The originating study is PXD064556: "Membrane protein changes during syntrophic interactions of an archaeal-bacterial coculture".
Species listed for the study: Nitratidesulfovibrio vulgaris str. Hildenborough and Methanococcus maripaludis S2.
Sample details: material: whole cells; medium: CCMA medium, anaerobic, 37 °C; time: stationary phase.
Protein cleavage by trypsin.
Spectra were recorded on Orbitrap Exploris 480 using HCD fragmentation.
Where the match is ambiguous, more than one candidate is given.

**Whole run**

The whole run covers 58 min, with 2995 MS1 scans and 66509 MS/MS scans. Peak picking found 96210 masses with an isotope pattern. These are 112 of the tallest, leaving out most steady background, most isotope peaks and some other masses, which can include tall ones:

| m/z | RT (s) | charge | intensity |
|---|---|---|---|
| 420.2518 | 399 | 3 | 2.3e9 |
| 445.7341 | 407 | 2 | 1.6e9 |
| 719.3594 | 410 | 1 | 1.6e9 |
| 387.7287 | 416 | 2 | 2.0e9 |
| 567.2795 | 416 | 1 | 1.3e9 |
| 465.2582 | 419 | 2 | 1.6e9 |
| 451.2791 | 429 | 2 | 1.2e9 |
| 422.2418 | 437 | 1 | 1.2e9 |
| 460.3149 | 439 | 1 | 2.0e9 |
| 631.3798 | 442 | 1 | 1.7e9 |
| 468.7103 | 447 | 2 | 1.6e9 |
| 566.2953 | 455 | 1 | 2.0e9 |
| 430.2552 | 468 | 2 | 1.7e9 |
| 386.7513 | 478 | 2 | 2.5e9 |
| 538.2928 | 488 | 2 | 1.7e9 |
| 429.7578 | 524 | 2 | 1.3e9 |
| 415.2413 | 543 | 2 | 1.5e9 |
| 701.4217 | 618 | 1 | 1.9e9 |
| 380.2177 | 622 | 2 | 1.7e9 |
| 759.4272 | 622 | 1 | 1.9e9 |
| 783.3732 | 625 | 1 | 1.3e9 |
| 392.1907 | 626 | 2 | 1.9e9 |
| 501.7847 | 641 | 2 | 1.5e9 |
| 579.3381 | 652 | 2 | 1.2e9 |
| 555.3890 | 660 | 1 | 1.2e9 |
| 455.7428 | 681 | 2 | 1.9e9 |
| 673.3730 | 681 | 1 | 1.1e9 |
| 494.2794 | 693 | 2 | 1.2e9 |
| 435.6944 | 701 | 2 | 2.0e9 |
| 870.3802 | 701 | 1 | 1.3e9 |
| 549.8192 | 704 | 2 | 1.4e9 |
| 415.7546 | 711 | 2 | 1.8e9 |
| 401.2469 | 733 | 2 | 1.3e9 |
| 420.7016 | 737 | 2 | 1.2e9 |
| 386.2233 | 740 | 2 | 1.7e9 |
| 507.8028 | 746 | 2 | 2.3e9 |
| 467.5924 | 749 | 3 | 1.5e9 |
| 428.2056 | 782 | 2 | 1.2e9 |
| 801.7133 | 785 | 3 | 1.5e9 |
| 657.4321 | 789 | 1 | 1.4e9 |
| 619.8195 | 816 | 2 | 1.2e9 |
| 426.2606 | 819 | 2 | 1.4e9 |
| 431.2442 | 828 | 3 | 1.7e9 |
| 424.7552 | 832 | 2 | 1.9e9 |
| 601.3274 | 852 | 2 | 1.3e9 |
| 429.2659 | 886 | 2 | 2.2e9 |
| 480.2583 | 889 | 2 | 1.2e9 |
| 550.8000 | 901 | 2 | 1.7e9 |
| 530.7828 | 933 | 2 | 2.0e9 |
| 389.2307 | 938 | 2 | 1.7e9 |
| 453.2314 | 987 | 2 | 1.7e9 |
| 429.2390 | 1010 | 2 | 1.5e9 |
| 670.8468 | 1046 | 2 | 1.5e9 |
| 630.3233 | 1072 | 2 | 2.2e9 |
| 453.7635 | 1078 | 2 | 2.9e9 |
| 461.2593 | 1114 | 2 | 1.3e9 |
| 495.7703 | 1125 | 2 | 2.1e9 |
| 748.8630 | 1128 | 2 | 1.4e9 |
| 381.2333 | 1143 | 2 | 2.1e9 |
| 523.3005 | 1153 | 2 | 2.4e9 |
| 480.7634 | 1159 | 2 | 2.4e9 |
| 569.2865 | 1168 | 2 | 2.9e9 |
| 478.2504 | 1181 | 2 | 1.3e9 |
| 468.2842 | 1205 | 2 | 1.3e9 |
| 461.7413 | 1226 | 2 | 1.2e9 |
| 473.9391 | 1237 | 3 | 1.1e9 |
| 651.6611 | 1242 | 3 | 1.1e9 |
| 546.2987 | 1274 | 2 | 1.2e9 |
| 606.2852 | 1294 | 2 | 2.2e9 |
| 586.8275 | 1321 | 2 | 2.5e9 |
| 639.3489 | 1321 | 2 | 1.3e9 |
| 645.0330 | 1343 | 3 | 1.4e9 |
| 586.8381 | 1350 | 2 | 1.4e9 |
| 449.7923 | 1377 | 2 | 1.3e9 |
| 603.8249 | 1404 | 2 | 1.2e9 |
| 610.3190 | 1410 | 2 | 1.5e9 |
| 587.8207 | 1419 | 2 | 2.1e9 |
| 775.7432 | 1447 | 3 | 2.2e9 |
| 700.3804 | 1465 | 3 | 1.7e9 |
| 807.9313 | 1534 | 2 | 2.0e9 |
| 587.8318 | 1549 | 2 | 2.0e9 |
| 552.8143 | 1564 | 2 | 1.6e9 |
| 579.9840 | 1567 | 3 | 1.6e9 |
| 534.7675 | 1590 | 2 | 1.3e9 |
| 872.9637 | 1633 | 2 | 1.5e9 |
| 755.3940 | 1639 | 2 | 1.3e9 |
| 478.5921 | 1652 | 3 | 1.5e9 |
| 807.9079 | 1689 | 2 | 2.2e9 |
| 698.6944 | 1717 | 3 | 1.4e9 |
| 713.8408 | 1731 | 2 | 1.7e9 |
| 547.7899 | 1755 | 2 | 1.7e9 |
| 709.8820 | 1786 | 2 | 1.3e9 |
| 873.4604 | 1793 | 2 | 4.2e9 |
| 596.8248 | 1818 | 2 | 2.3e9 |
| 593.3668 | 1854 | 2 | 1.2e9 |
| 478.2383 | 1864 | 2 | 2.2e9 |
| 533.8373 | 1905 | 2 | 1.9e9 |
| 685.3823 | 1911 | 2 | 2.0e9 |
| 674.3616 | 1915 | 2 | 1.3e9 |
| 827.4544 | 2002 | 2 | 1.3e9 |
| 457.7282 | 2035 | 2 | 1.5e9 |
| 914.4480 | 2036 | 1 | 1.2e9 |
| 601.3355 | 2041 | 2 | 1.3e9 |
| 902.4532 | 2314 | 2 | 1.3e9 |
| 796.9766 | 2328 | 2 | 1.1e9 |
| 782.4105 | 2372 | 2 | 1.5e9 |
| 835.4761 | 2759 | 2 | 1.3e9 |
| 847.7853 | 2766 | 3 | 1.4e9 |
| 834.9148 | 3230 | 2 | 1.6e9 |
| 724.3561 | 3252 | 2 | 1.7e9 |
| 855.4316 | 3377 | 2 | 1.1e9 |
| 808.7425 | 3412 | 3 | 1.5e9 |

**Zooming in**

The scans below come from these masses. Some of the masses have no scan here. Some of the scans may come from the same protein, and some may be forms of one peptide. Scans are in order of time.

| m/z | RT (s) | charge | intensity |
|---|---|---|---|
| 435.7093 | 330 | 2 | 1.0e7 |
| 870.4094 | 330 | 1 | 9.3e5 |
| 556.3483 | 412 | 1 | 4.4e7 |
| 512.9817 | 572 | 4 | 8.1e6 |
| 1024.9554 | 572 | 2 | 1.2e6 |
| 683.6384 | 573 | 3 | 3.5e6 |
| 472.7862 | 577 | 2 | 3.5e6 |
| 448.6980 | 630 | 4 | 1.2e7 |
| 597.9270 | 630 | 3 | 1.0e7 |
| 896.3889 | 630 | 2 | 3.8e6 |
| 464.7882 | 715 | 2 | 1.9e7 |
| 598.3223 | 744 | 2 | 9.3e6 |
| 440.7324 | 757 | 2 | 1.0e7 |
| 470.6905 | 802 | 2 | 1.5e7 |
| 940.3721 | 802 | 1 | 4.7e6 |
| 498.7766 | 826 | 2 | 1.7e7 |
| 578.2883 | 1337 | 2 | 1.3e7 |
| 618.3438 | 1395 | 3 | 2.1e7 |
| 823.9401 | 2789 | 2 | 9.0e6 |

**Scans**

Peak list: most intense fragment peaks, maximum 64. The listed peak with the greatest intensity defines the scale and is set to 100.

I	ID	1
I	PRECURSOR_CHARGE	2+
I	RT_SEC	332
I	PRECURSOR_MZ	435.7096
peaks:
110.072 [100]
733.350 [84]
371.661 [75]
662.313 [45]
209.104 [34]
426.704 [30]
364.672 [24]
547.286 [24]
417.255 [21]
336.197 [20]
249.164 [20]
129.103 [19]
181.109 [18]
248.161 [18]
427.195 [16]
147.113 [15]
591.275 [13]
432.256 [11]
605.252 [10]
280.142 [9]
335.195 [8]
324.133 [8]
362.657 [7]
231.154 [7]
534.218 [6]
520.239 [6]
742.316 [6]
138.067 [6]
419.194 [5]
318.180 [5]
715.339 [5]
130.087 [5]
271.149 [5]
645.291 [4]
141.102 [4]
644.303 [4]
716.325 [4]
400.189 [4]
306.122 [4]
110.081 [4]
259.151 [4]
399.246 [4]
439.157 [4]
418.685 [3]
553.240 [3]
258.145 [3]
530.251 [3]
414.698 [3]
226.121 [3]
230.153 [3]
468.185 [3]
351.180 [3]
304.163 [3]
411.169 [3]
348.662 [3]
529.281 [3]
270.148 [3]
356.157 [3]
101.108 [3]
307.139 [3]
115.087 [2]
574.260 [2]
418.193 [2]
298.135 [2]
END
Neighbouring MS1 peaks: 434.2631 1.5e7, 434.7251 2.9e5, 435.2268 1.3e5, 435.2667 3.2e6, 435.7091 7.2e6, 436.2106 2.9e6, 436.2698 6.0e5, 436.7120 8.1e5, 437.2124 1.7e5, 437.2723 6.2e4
Matched peaks: 101.108 (K immonium), 110.072 (H immonium), 129.103 (y1-H2O), 130.087 (y1-NH3), 147.113 (y1), 181.109 (a2), 209.104 (b2), 258.145 (y2-H2O), 298.135 (b5++), 306.122 (b3-H2O), 324.133 (b3), 362.657 (b6++), 426.704 (prec-H2O++), 427.195 (prec-NH3++), 432.256 (y3), 439.157 (b4), 529.281 (y4-H2O), 530.251 (y4-NH3), 547.286 (y4), 644.303 (y5-H2O), 645.291 (y5-NH3), 662.313 (y5), 715.339 (y6-H2O), 716.325 (y6-NH3), 733.350 (y6)
Sequence: HADDREK (near certain)
Protein: Membrane protein insertase YidC (yidC, Q72D53, Nitratidesulfovibrio vulgaris)

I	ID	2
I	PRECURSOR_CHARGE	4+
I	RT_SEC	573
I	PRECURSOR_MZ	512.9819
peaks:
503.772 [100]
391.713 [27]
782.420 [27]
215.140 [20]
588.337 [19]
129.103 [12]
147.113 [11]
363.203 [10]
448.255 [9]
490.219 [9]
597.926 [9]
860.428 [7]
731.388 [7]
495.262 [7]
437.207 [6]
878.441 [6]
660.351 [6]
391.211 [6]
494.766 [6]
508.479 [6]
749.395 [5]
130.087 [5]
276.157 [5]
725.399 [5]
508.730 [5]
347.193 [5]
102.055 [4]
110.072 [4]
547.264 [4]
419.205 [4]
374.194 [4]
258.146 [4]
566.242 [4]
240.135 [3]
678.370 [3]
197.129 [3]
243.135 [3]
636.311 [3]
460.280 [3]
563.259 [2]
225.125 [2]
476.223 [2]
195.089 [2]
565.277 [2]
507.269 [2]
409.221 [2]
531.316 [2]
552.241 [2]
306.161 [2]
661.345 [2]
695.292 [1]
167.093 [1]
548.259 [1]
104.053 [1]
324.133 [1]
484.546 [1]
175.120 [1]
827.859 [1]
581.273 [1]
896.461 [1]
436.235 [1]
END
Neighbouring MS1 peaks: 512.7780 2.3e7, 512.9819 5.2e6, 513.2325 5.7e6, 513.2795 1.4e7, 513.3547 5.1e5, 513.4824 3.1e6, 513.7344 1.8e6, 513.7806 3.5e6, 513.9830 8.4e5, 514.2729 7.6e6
Matched peaks: 102.055 (a1), 104.053 (M immonium), 110.072 (H immonium), 175.120 (y1), 240.135 (b2-H2O), 258.146 (b2), 306.161 (y2), 437.207 (y3), 490.219 (y11+++), 508.479 (prec-H2O++++), 508.730 (prec-NH3++++), 552.241 (y13+++), 563.259 (b5-H2O), 566.242 (y4), 581.273 (b5), 597.926 (y14+++), 695.292 (y5), 827.859 (y13++)
Sequence: EKHADDREKMNEEMMR (near certain)
Protein: Membrane protein insertase YidC (yidC, Q72D53, Nitratidesulfovibrio vulgaris)
Looks chimeric with: EIGHGALAEK [z=2] - 147.113 (y1), 243.135 (b2), 276.157 (y2), 347.193 (y3), 460.280 (y4), 531.316 (y5), 565.277 (b6), 588.337 (y6), 725.399 (y7), 749.395 (b8), 782.420 (y8), 878.441 (b9)

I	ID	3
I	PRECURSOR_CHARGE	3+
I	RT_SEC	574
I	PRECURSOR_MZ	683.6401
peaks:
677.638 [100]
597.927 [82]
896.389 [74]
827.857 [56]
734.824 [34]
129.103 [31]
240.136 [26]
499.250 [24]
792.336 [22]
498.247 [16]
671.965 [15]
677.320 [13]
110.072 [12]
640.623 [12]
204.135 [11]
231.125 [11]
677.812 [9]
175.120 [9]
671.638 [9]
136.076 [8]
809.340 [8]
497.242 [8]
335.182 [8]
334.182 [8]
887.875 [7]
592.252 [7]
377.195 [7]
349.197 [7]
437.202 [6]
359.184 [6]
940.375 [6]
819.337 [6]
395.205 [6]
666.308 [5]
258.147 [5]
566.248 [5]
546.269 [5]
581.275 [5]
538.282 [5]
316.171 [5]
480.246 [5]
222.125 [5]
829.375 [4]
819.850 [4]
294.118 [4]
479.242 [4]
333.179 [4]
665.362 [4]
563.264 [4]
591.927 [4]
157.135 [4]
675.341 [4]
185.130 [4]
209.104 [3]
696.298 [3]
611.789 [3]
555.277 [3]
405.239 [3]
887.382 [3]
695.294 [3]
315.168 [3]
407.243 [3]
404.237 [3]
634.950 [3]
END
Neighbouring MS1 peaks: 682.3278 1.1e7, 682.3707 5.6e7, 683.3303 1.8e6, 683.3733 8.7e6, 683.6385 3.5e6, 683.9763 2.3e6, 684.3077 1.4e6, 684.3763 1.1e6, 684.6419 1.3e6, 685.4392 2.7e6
Same neutral mass as scan 2, at another charge and at about the same time. Recurring here: that scan's b2, b5, y1, y3, y4, y5, y13++ and y14+++.
Matched peaks: 110.072 (H immonium), 175.120 (y1), 209.104 (internal HA), 240.136 (b2-H2O), 258.147 (b2), 377.195 (b3-H2O), 395.205 (b3), 437.202 (y3), 546.269 (b9-H2O++), 555.277 (b9++), 563.264 (b5-H2O), 566.248 (y4), 581.275 (b5), 597.927 (y14+++), 611.789 (b10-H2O++), 640.623 (y15+++), 677.320 (y10++), 677.638 (prec-H2O+++), 677.812 (b11++), 695.294 (y5), 696.298 (b6), 734.824 (y11++), 792.336 (y12++), 809.340 (y6), 819.337 (y13-NH3++), 827.857 (y13++), 887.382 (y14-H2O++), 887.875 (y14-NH3++), 896.389 (y14++), 940.375 (y7)
Sequence: EKHADDREKMNEEMMR (near certain)
Protein: Membrane protein insertase YidC (yidC, Q72D53, Nitratidesulfovibrio vulgaris)

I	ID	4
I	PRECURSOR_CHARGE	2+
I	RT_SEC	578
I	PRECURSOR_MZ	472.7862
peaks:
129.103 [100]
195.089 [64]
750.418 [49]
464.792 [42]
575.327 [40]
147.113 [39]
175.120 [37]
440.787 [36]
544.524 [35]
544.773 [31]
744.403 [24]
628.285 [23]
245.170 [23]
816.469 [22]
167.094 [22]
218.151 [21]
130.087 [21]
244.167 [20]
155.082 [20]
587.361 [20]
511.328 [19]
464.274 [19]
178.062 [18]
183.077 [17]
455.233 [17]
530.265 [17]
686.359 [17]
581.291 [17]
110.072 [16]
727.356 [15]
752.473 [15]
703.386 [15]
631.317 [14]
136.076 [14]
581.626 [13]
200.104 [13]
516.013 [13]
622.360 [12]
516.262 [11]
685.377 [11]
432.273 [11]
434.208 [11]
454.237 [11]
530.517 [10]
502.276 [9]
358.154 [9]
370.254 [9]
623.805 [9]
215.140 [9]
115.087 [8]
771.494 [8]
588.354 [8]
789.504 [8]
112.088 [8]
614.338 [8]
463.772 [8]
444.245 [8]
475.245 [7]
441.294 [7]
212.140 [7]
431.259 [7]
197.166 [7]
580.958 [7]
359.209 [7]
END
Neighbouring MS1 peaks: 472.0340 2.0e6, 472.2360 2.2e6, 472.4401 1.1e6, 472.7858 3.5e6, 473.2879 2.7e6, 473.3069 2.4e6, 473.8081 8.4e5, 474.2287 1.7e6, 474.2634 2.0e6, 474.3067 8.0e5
Matched peaks: 129.103 (y1-H2O), 130.087 (y1-NH3), 147.113 (y1), 218.151 (y2), 440.787 (prec-CH4SO++), 464.274 (prec-NH3++), 511.328 (y5-CH4SO), 575.327 (y5), 614.338 (b5), 686.359 (y6-NH3), 703.386 (y6), 752.473 (y7-CH4SO), 816.469 (y7)
Sequence: KLQPM(ox)LAK (near certain)
Protein: Membrane protein insertase YidC (yidC, Q72D53, Nitratidesulfovibrio vulgaris)

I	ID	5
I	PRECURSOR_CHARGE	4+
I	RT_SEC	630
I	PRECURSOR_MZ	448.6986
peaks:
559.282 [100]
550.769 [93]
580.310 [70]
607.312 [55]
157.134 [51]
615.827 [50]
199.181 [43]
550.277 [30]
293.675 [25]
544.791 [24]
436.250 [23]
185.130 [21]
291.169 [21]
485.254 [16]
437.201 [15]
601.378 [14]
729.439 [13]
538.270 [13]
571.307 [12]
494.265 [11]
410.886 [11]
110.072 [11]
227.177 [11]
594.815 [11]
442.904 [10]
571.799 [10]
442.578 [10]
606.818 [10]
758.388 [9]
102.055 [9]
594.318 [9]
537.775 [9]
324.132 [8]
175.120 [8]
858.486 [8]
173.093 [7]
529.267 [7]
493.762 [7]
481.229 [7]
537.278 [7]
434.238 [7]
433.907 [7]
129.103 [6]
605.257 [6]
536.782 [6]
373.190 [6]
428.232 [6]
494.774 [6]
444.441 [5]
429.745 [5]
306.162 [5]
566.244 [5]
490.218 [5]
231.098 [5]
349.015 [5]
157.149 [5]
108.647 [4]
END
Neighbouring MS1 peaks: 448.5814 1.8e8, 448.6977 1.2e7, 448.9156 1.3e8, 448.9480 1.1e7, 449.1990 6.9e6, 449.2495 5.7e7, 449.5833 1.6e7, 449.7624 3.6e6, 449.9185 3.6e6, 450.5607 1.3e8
Compared with scan 3, the neutral mass is about 257.13 Da lighter. The peaks in common include that scan's y1, y3 and y4.
Matched peaks: 102.055 (E immonium), 110.072 (H immonium), 175.120 (y1), 306.162 (y2), 324.132 (b3), 437.201 (y3), 444.441 (prec-NH3++++), 490.218 (y11+++), 566.244 (y4), 605.257 (b10-NH3++)
Sequence: HADDREKMNEEMMR (very likely)
Protein: Membrane protein insertase YidC (yidC, Q72D53, Nitratidesulfovibrio vulgaris)

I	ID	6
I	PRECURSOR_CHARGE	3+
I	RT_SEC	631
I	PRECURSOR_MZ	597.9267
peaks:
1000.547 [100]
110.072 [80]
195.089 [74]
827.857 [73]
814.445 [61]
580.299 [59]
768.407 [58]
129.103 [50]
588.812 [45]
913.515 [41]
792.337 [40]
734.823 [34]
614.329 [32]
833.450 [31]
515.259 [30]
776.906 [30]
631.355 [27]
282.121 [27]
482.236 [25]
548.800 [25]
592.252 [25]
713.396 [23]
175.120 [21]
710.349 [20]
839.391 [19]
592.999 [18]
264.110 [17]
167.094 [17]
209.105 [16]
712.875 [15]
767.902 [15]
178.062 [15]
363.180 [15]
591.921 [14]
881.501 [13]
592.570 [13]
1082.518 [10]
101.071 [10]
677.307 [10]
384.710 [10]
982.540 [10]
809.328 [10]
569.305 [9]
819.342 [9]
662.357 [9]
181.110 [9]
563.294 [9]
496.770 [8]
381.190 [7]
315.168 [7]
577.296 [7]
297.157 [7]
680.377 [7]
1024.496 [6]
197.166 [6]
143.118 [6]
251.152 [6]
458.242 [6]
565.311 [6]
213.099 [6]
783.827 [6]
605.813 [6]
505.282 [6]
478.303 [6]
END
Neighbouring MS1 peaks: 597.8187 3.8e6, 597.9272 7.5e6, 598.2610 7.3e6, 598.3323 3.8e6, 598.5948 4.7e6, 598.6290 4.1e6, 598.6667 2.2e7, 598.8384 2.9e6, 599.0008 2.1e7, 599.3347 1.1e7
Against scan 3, the neutral mass is about 257.14 Da lighter. The peaks in common include scan 3's y1, y6, y10++, y11++, y12++ and y13++.
Matched peaks: 110.072 (H immonium), 175.120 (y1), 181.110 (a2), 209.105 (b2), 591.921 (prec-H2O+++), 592.252 (prec-NH3+++), 677.307 (y10++), 734.823 (y11++), 783.827 (y12-NH3++), 792.337 (y12++), 809.328 (y6), 819.342 (y13-NH3++), 827.857 (y13++)
Sequence: HADDREKMNEEMMR (very likely)
Protein: Membrane protein insertase YidC (yidC, Q72D53, Nitratidesulfovibrio vulgaris)
Looks chimeric with: GHSVTVVGPGER [z=2] - 195.089 (b2), 282.121 (b3), 381.190 (b4), 482.236 (b5), 515.259 (y5), 614.329 (y6), 680.377 (b7), 713.396 (y7), 814.445 (y8), 913.515 (y9), 1000.547 (y10)

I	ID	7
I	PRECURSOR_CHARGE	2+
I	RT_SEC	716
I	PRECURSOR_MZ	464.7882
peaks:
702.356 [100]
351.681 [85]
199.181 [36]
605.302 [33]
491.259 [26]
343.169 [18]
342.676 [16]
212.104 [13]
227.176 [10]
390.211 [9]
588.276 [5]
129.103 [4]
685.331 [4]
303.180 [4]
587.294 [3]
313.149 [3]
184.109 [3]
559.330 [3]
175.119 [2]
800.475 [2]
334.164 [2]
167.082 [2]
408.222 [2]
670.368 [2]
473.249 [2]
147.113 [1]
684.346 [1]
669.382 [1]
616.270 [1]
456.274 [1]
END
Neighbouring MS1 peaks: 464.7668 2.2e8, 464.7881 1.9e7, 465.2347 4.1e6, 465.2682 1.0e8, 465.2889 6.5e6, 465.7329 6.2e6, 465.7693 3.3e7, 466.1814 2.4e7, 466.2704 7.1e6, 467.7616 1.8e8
Against scan 4, this peptide measures about 16.00 Da lighter. The peaks in common include scan 4's y1. Moved by the same mass: scan 4's y5 to 559.330, y7 to 800.475.
Matched peaks: 129.103 (y1-H2O), 147.113 (y1), 456.274 (prec-NH3++), 559.330 (y5), 670.368 (y6-NH3), 800.475 (y7)
Sequence: KLQPMLAK (very likely)
Protein: Membrane protein insertase YidC (yidC, Q72D53, Nitratidesulfovibrio vulgaris)

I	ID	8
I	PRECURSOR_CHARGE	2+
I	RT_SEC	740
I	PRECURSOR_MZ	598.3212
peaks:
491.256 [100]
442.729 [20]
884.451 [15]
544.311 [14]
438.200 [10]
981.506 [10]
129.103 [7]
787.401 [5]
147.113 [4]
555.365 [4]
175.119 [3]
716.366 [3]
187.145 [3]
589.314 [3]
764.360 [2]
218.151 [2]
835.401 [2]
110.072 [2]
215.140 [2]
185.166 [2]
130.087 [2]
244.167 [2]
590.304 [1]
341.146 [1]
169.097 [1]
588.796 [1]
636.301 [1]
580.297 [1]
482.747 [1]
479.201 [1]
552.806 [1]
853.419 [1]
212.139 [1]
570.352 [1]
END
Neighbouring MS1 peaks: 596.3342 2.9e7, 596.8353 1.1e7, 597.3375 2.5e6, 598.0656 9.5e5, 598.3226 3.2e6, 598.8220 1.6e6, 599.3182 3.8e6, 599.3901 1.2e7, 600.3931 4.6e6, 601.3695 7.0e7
Matched peaks: 129.103 (y1-H2O), 130.087 (y1-NH3), 147.113 (y1), 169.097 (internal PA), 187.145 (a2), 215.140 (b2), 218.151 (y2), 341.146 (internal PAGD), 438.200 (internal PPAGD), 442.729 (y9++), 482.747 (y10-NH3++), 491.256 (y10++), 544.311 (y5), 589.314 (prec-H2O++), 716.366 (y7), 787.401 (y8), 884.451 (y9), 981.506 (y10)
Sequence: LTPPAGDPTQAK (near certain)
Protein: Membrane protein insertase YidC (yidC, Q72D53, Nitratidesulfovibrio vulgaris)

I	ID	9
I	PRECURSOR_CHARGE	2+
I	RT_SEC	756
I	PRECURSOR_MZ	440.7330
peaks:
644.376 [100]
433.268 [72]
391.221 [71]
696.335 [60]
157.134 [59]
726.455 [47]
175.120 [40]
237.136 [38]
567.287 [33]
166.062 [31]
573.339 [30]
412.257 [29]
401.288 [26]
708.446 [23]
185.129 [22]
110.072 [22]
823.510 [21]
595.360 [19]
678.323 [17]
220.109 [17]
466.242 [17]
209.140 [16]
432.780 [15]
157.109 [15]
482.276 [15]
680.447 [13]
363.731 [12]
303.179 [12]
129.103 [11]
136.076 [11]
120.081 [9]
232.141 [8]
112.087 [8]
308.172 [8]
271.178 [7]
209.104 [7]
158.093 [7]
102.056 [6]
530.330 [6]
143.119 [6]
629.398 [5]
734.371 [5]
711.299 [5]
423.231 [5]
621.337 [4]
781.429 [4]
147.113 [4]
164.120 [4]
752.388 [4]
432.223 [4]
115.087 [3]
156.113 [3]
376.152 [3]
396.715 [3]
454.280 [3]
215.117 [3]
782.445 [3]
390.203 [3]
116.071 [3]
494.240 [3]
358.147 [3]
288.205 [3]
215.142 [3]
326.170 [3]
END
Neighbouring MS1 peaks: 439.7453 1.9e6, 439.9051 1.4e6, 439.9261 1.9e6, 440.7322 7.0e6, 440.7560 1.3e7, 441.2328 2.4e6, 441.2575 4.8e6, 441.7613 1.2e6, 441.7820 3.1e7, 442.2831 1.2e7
Matched peaks: 102.056 (E immonium), 112.087 (R-NH3 immonium), 136.076 (Y immonium), 157.109 (y1-H2O), 157.134 (a2), 158.093 (y1-NH3), 175.120 (y1), 185.129 (b2), 215.117 (y2-NH3), 232.141 (y2), 303.179 (y3), 432.223 (prec-NH3++), 466.242 (y4), 567.287 (y5), 678.323 (y6-H2O), 696.335 (y6)
Sequence: ALETYAGR (near certain)
Protein: Isoprenyl transferase (uppS, Q72DR0, Nitratidesulfovibrio vulgaris)
Looks chimeric with: VHAGDLIR [z=2] - 237.136 (b2), 288.205 (y2), 308.172 (b3), 401.288 (y3), 573.339 (y5), 644.376 (y6)

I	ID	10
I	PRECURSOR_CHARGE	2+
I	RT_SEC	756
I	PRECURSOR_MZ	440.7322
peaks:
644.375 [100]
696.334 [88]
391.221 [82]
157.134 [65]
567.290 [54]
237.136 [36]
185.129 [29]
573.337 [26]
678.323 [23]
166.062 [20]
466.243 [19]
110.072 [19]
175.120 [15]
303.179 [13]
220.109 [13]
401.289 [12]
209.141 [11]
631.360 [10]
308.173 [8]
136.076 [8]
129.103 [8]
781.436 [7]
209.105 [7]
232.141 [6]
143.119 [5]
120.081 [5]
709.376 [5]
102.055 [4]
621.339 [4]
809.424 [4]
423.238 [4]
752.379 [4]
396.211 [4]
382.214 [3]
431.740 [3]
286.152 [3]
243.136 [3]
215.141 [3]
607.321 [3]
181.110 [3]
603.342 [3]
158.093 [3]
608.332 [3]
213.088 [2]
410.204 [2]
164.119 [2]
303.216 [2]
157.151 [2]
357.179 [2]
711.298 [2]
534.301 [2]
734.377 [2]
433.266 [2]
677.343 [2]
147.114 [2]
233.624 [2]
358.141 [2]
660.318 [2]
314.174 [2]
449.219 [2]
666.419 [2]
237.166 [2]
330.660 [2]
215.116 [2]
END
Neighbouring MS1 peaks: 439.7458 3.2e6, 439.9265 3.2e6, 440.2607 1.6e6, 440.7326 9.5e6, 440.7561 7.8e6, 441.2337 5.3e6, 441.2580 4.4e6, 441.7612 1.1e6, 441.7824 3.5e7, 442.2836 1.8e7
Same precursor as scan 9 and at about the same time. Shared peaks include scan 9's b2, y1, y2, y3, y4, y5 and y6.
Matched peaks: 102.055 (E immonium), 136.076 (Y immonium), 157.134 (a2), 158.093 (y1-NH3), 175.120 (y1), 185.129 (b2), 215.116 (y2-NH3), 215.141 (internal LE-CO), 232.141 (y2), 233.624 (y4++), 243.136 (internal LE), 286.152 (y3-NH3), 303.179 (y3), 314.174 (b3), 396.211 (y7-H2O++), 449.219 (y4-NH3), 466.243 (y4), 567.290 (y5), 678.323 (y6-H2O), 696.334 (y6), 809.424 (y7)
Sequence: ALETYAGR (near certain)
Protein: Isoprenyl transferase (uppS, Q72DR0, Nitratidesulfovibrio vulgaris)
Looks chimeric with: VHAGDLIR [z=2] - 237.136 (b2), 308.173 (b3), 401.289 (y3), 573.337 (y5), 644.375 (y6), 781.436 (y7)

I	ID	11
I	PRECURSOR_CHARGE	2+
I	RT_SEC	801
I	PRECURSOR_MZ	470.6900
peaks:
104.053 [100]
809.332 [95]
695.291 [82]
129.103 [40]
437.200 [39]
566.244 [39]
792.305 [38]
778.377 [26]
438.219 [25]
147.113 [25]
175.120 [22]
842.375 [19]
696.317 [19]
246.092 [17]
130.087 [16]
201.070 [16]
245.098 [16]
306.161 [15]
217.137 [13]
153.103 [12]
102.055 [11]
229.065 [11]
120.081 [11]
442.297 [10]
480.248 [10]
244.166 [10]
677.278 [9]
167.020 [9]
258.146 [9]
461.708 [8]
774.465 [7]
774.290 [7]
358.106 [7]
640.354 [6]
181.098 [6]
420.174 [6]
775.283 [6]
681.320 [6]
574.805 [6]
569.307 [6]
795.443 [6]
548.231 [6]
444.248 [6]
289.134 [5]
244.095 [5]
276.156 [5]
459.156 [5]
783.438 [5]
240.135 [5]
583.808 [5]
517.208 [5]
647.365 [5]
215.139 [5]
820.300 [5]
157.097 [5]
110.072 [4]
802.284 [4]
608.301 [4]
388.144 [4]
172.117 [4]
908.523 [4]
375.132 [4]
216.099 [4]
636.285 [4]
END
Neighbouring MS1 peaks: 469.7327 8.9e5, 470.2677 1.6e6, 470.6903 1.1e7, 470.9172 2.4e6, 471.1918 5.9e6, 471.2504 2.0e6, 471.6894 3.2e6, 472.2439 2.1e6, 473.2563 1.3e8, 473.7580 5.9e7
Compared with scan 5, the neutral mass is about 851.40 Da lighter. Shared peaks include scan 5's y1, y2, y3 and y4.
Matched peaks: 102.055 (E immonium), 104.053 (M immonium), 175.120 (y1), 216.099 (internal NE-CO), 229.065 (b2-NH3), 244.095 (internal NE), 246.092 (b2), 289.134 (y2-NH3), 306.161 (y2), 358.106 (b3-NH3), 375.132 (b3), 420.174 (y3-NH3), 437.200 (y3), 548.231 (y4-H2O), 566.244 (y4), 677.278 (y5-H2O), 695.291 (y5), 792.305 (y6-NH3), 809.332 (y6)
Sequence: MNEEMMR (near certain)
Protein: Membrane protein insertase YidC (yidC, Q72D53, Nitratidesulfovibrio vulgaris)

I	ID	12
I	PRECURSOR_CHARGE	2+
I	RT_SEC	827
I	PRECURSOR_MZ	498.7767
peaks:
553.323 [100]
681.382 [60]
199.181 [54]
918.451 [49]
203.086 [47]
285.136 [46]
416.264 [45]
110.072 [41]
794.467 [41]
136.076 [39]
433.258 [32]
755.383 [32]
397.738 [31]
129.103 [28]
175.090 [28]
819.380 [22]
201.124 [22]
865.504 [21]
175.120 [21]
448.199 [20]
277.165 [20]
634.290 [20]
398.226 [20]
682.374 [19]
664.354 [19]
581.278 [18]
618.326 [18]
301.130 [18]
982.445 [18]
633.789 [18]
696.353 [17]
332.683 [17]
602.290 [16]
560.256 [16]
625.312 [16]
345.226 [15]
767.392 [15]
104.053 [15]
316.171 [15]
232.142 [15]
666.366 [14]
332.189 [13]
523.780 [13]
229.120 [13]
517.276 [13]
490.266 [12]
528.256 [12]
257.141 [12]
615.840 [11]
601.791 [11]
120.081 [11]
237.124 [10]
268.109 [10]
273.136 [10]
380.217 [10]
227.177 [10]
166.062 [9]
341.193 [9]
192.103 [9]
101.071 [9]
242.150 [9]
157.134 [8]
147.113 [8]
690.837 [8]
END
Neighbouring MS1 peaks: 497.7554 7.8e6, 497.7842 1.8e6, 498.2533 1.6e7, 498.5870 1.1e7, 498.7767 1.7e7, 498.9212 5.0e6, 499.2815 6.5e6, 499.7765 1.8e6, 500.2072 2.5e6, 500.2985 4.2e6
Matched peaks: 101.071 (Q immonium), 104.053 (M immonium), 110.072 (H immonium), 175.090 (a2), 175.120 (y1), 203.086 (b2), 232.142 (y2), 242.150 (internal LQ), 277.165 (y5++), 316.171 (b3), 332.683 (y6-NH3++), 341.193 (y6++), 345.226 (y3), 397.738 (y7++), 416.264 (y4), 433.258 (y8++), 490.266 (prec-NH3++), 553.323 (y5), 664.354 (y6-NH3), 681.382 (y6), 794.467 (y7), 865.504 (y8)
Sequence: MALQHAIGR (near certain)
Protein: Isoprenyl transferase (uppS, Q72DR0, Nitratidesulfovibrio vulgaris)

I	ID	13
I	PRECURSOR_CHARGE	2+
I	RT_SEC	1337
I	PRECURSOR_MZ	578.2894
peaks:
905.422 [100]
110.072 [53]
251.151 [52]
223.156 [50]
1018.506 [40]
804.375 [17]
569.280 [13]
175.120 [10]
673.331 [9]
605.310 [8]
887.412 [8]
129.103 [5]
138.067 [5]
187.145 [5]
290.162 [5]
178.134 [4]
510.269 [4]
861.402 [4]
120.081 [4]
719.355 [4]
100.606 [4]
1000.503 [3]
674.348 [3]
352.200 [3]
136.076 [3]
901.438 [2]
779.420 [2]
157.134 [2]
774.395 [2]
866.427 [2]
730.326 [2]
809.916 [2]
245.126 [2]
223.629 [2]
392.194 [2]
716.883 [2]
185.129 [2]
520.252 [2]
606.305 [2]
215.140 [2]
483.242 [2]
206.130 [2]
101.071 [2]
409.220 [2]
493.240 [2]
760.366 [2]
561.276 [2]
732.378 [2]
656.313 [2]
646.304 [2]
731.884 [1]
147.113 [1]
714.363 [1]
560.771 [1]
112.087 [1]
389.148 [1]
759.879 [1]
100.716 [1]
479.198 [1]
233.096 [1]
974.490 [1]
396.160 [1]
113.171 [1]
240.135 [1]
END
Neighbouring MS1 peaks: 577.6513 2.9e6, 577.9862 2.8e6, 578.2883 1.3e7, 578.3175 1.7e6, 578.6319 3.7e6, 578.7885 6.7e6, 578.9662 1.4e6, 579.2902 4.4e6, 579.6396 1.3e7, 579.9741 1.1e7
Matched peaks: 110.072 (H immonium), 112.087 (R-NH3 immonium), 120.081 (F immonium), 136.076 (Y immonium), 175.120 (y1), 187.145 (internal LT-CO), 215.140 (internal LT), 223.156 (a2), 233.096 (internal TM), 245.126 (y2-NH3), 251.151 (b2), 352.200 (b3), 392.194 (y3-NH3), 396.160 (internal TMY), 409.220 (y3), 483.242 (b4), 493.240 (y4-NH3), 510.269 (y4), 569.280 (prec-H2O++), 646.304 (b5), 656.313 (y5-NH3), 673.331 (y5), 804.375 (y6), 887.412 (y7-H2O), 905.422 (y7), 1000.503 (y8-H2O), 1018.506 (y8)
Sequence: HLTMYTFSR (near certain)
Protein: Isoprenyl transferase (uppS, Q72DR0, Nitratidesulfovibrio vulgaris)

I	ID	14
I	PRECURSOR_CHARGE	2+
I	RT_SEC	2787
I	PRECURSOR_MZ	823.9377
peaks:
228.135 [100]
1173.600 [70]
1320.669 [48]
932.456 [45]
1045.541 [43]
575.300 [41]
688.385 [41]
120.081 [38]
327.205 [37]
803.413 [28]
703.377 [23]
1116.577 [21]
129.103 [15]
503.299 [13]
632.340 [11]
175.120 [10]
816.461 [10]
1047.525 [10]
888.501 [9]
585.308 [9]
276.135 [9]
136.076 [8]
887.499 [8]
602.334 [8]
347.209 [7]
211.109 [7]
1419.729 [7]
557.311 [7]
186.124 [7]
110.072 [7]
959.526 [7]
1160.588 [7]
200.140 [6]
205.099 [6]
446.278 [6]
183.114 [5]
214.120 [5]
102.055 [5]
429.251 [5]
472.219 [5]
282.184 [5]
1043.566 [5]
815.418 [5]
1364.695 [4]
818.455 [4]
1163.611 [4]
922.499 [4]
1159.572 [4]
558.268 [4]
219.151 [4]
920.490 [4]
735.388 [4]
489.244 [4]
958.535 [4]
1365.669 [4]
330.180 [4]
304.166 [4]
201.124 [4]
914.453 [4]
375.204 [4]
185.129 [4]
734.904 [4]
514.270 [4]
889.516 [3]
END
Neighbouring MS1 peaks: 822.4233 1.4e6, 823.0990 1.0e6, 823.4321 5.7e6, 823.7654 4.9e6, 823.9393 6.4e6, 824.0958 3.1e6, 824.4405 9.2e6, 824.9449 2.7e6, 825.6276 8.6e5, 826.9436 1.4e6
Matched peaks: 102.055 (E immonium), 120.081 (F immonium), 175.120 (y1), 185.129 (internal AL), 186.124 (internal NV-CO), 200.140 (a2), 205.099 (internal FG), 211.109 (b2-NH3), 214.120 (internal NV), 228.135 (b2), 276.135 (internal FGA), 304.166 (internal VFG), 327.205 (b3), 330.180 (y3-NH3), 347.209 (y3), 375.204 (internal VFGA), 514.270 (b5-NH3), 558.268 (y5-NH3), 575.300 (y5), 585.308 (b6-NH3), 602.334 (b6), 688.385 (y6), 803.413 (y7), 815.418 (prec-NH3++), 914.453 (y8-H2O), 932.456 (y8), 1045.541 (y9), 1116.577 (y10), 1173.600 (y11), 1320.669 (y12), 1419.729 (y13)
Sequence: LNVFGALEDLPMATR (near certain)
Protein: Isoprenyl transferase (uppS, Q72DR0, Nitratidesulfovibrio vulgaris)

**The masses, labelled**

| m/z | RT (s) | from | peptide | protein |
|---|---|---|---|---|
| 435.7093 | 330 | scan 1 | HADDREK | yidC |
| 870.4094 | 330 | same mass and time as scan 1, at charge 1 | HADDREK | yidC |
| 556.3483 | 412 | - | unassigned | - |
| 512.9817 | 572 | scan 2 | EKHADDREKMNEEMMR | yidC |
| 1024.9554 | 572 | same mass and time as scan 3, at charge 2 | EKHADDREKMNEEMMR | yidC |
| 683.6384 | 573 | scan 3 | EKHADDREKMNEEMMR | yidC |
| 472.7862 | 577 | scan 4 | KLQPM(ox)LAK | yidC |
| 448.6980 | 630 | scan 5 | HADDREKMNEEMMR | yidC |
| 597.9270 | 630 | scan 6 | HADDREKMNEEMMR | yidC |
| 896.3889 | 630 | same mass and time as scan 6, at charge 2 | HADDREKMNEEMMR | yidC |
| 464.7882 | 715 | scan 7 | KLQPMLAK | yidC |
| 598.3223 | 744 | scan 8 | LTPPAGDPTQAK | yidC |
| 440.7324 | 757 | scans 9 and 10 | ALETYAGR | uppS |
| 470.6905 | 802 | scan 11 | MNEEMMR | yidC |
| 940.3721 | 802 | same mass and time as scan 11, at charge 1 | MNEEMMR | yidC |
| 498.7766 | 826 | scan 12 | MALQHAIGR | uppS |
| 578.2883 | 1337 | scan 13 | HLTMYTFSR | uppS |
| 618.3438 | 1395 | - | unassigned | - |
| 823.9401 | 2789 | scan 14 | LNVFGALEDLPMATR | uppS |

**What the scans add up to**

- Scans 1, 2, 3, 4, 5, 6, 7, 8 and 11: 6 peptides of Membrane protein insertase YidC (yidC, Q72D53, Nitratidesulfovibrio vulgaris). These scans cover residues 377-384, 387-402 and 481-492 of its 534 residues.
- Scans 9, 10, 12, 13 and 14: 4 peptides of Isoprenyl transferase (uppS, Q72DR0, Nitratidesulfovibrio vulgaris). These scans cover residues 63-71, 106-129 and 227-234 of its 247 residues.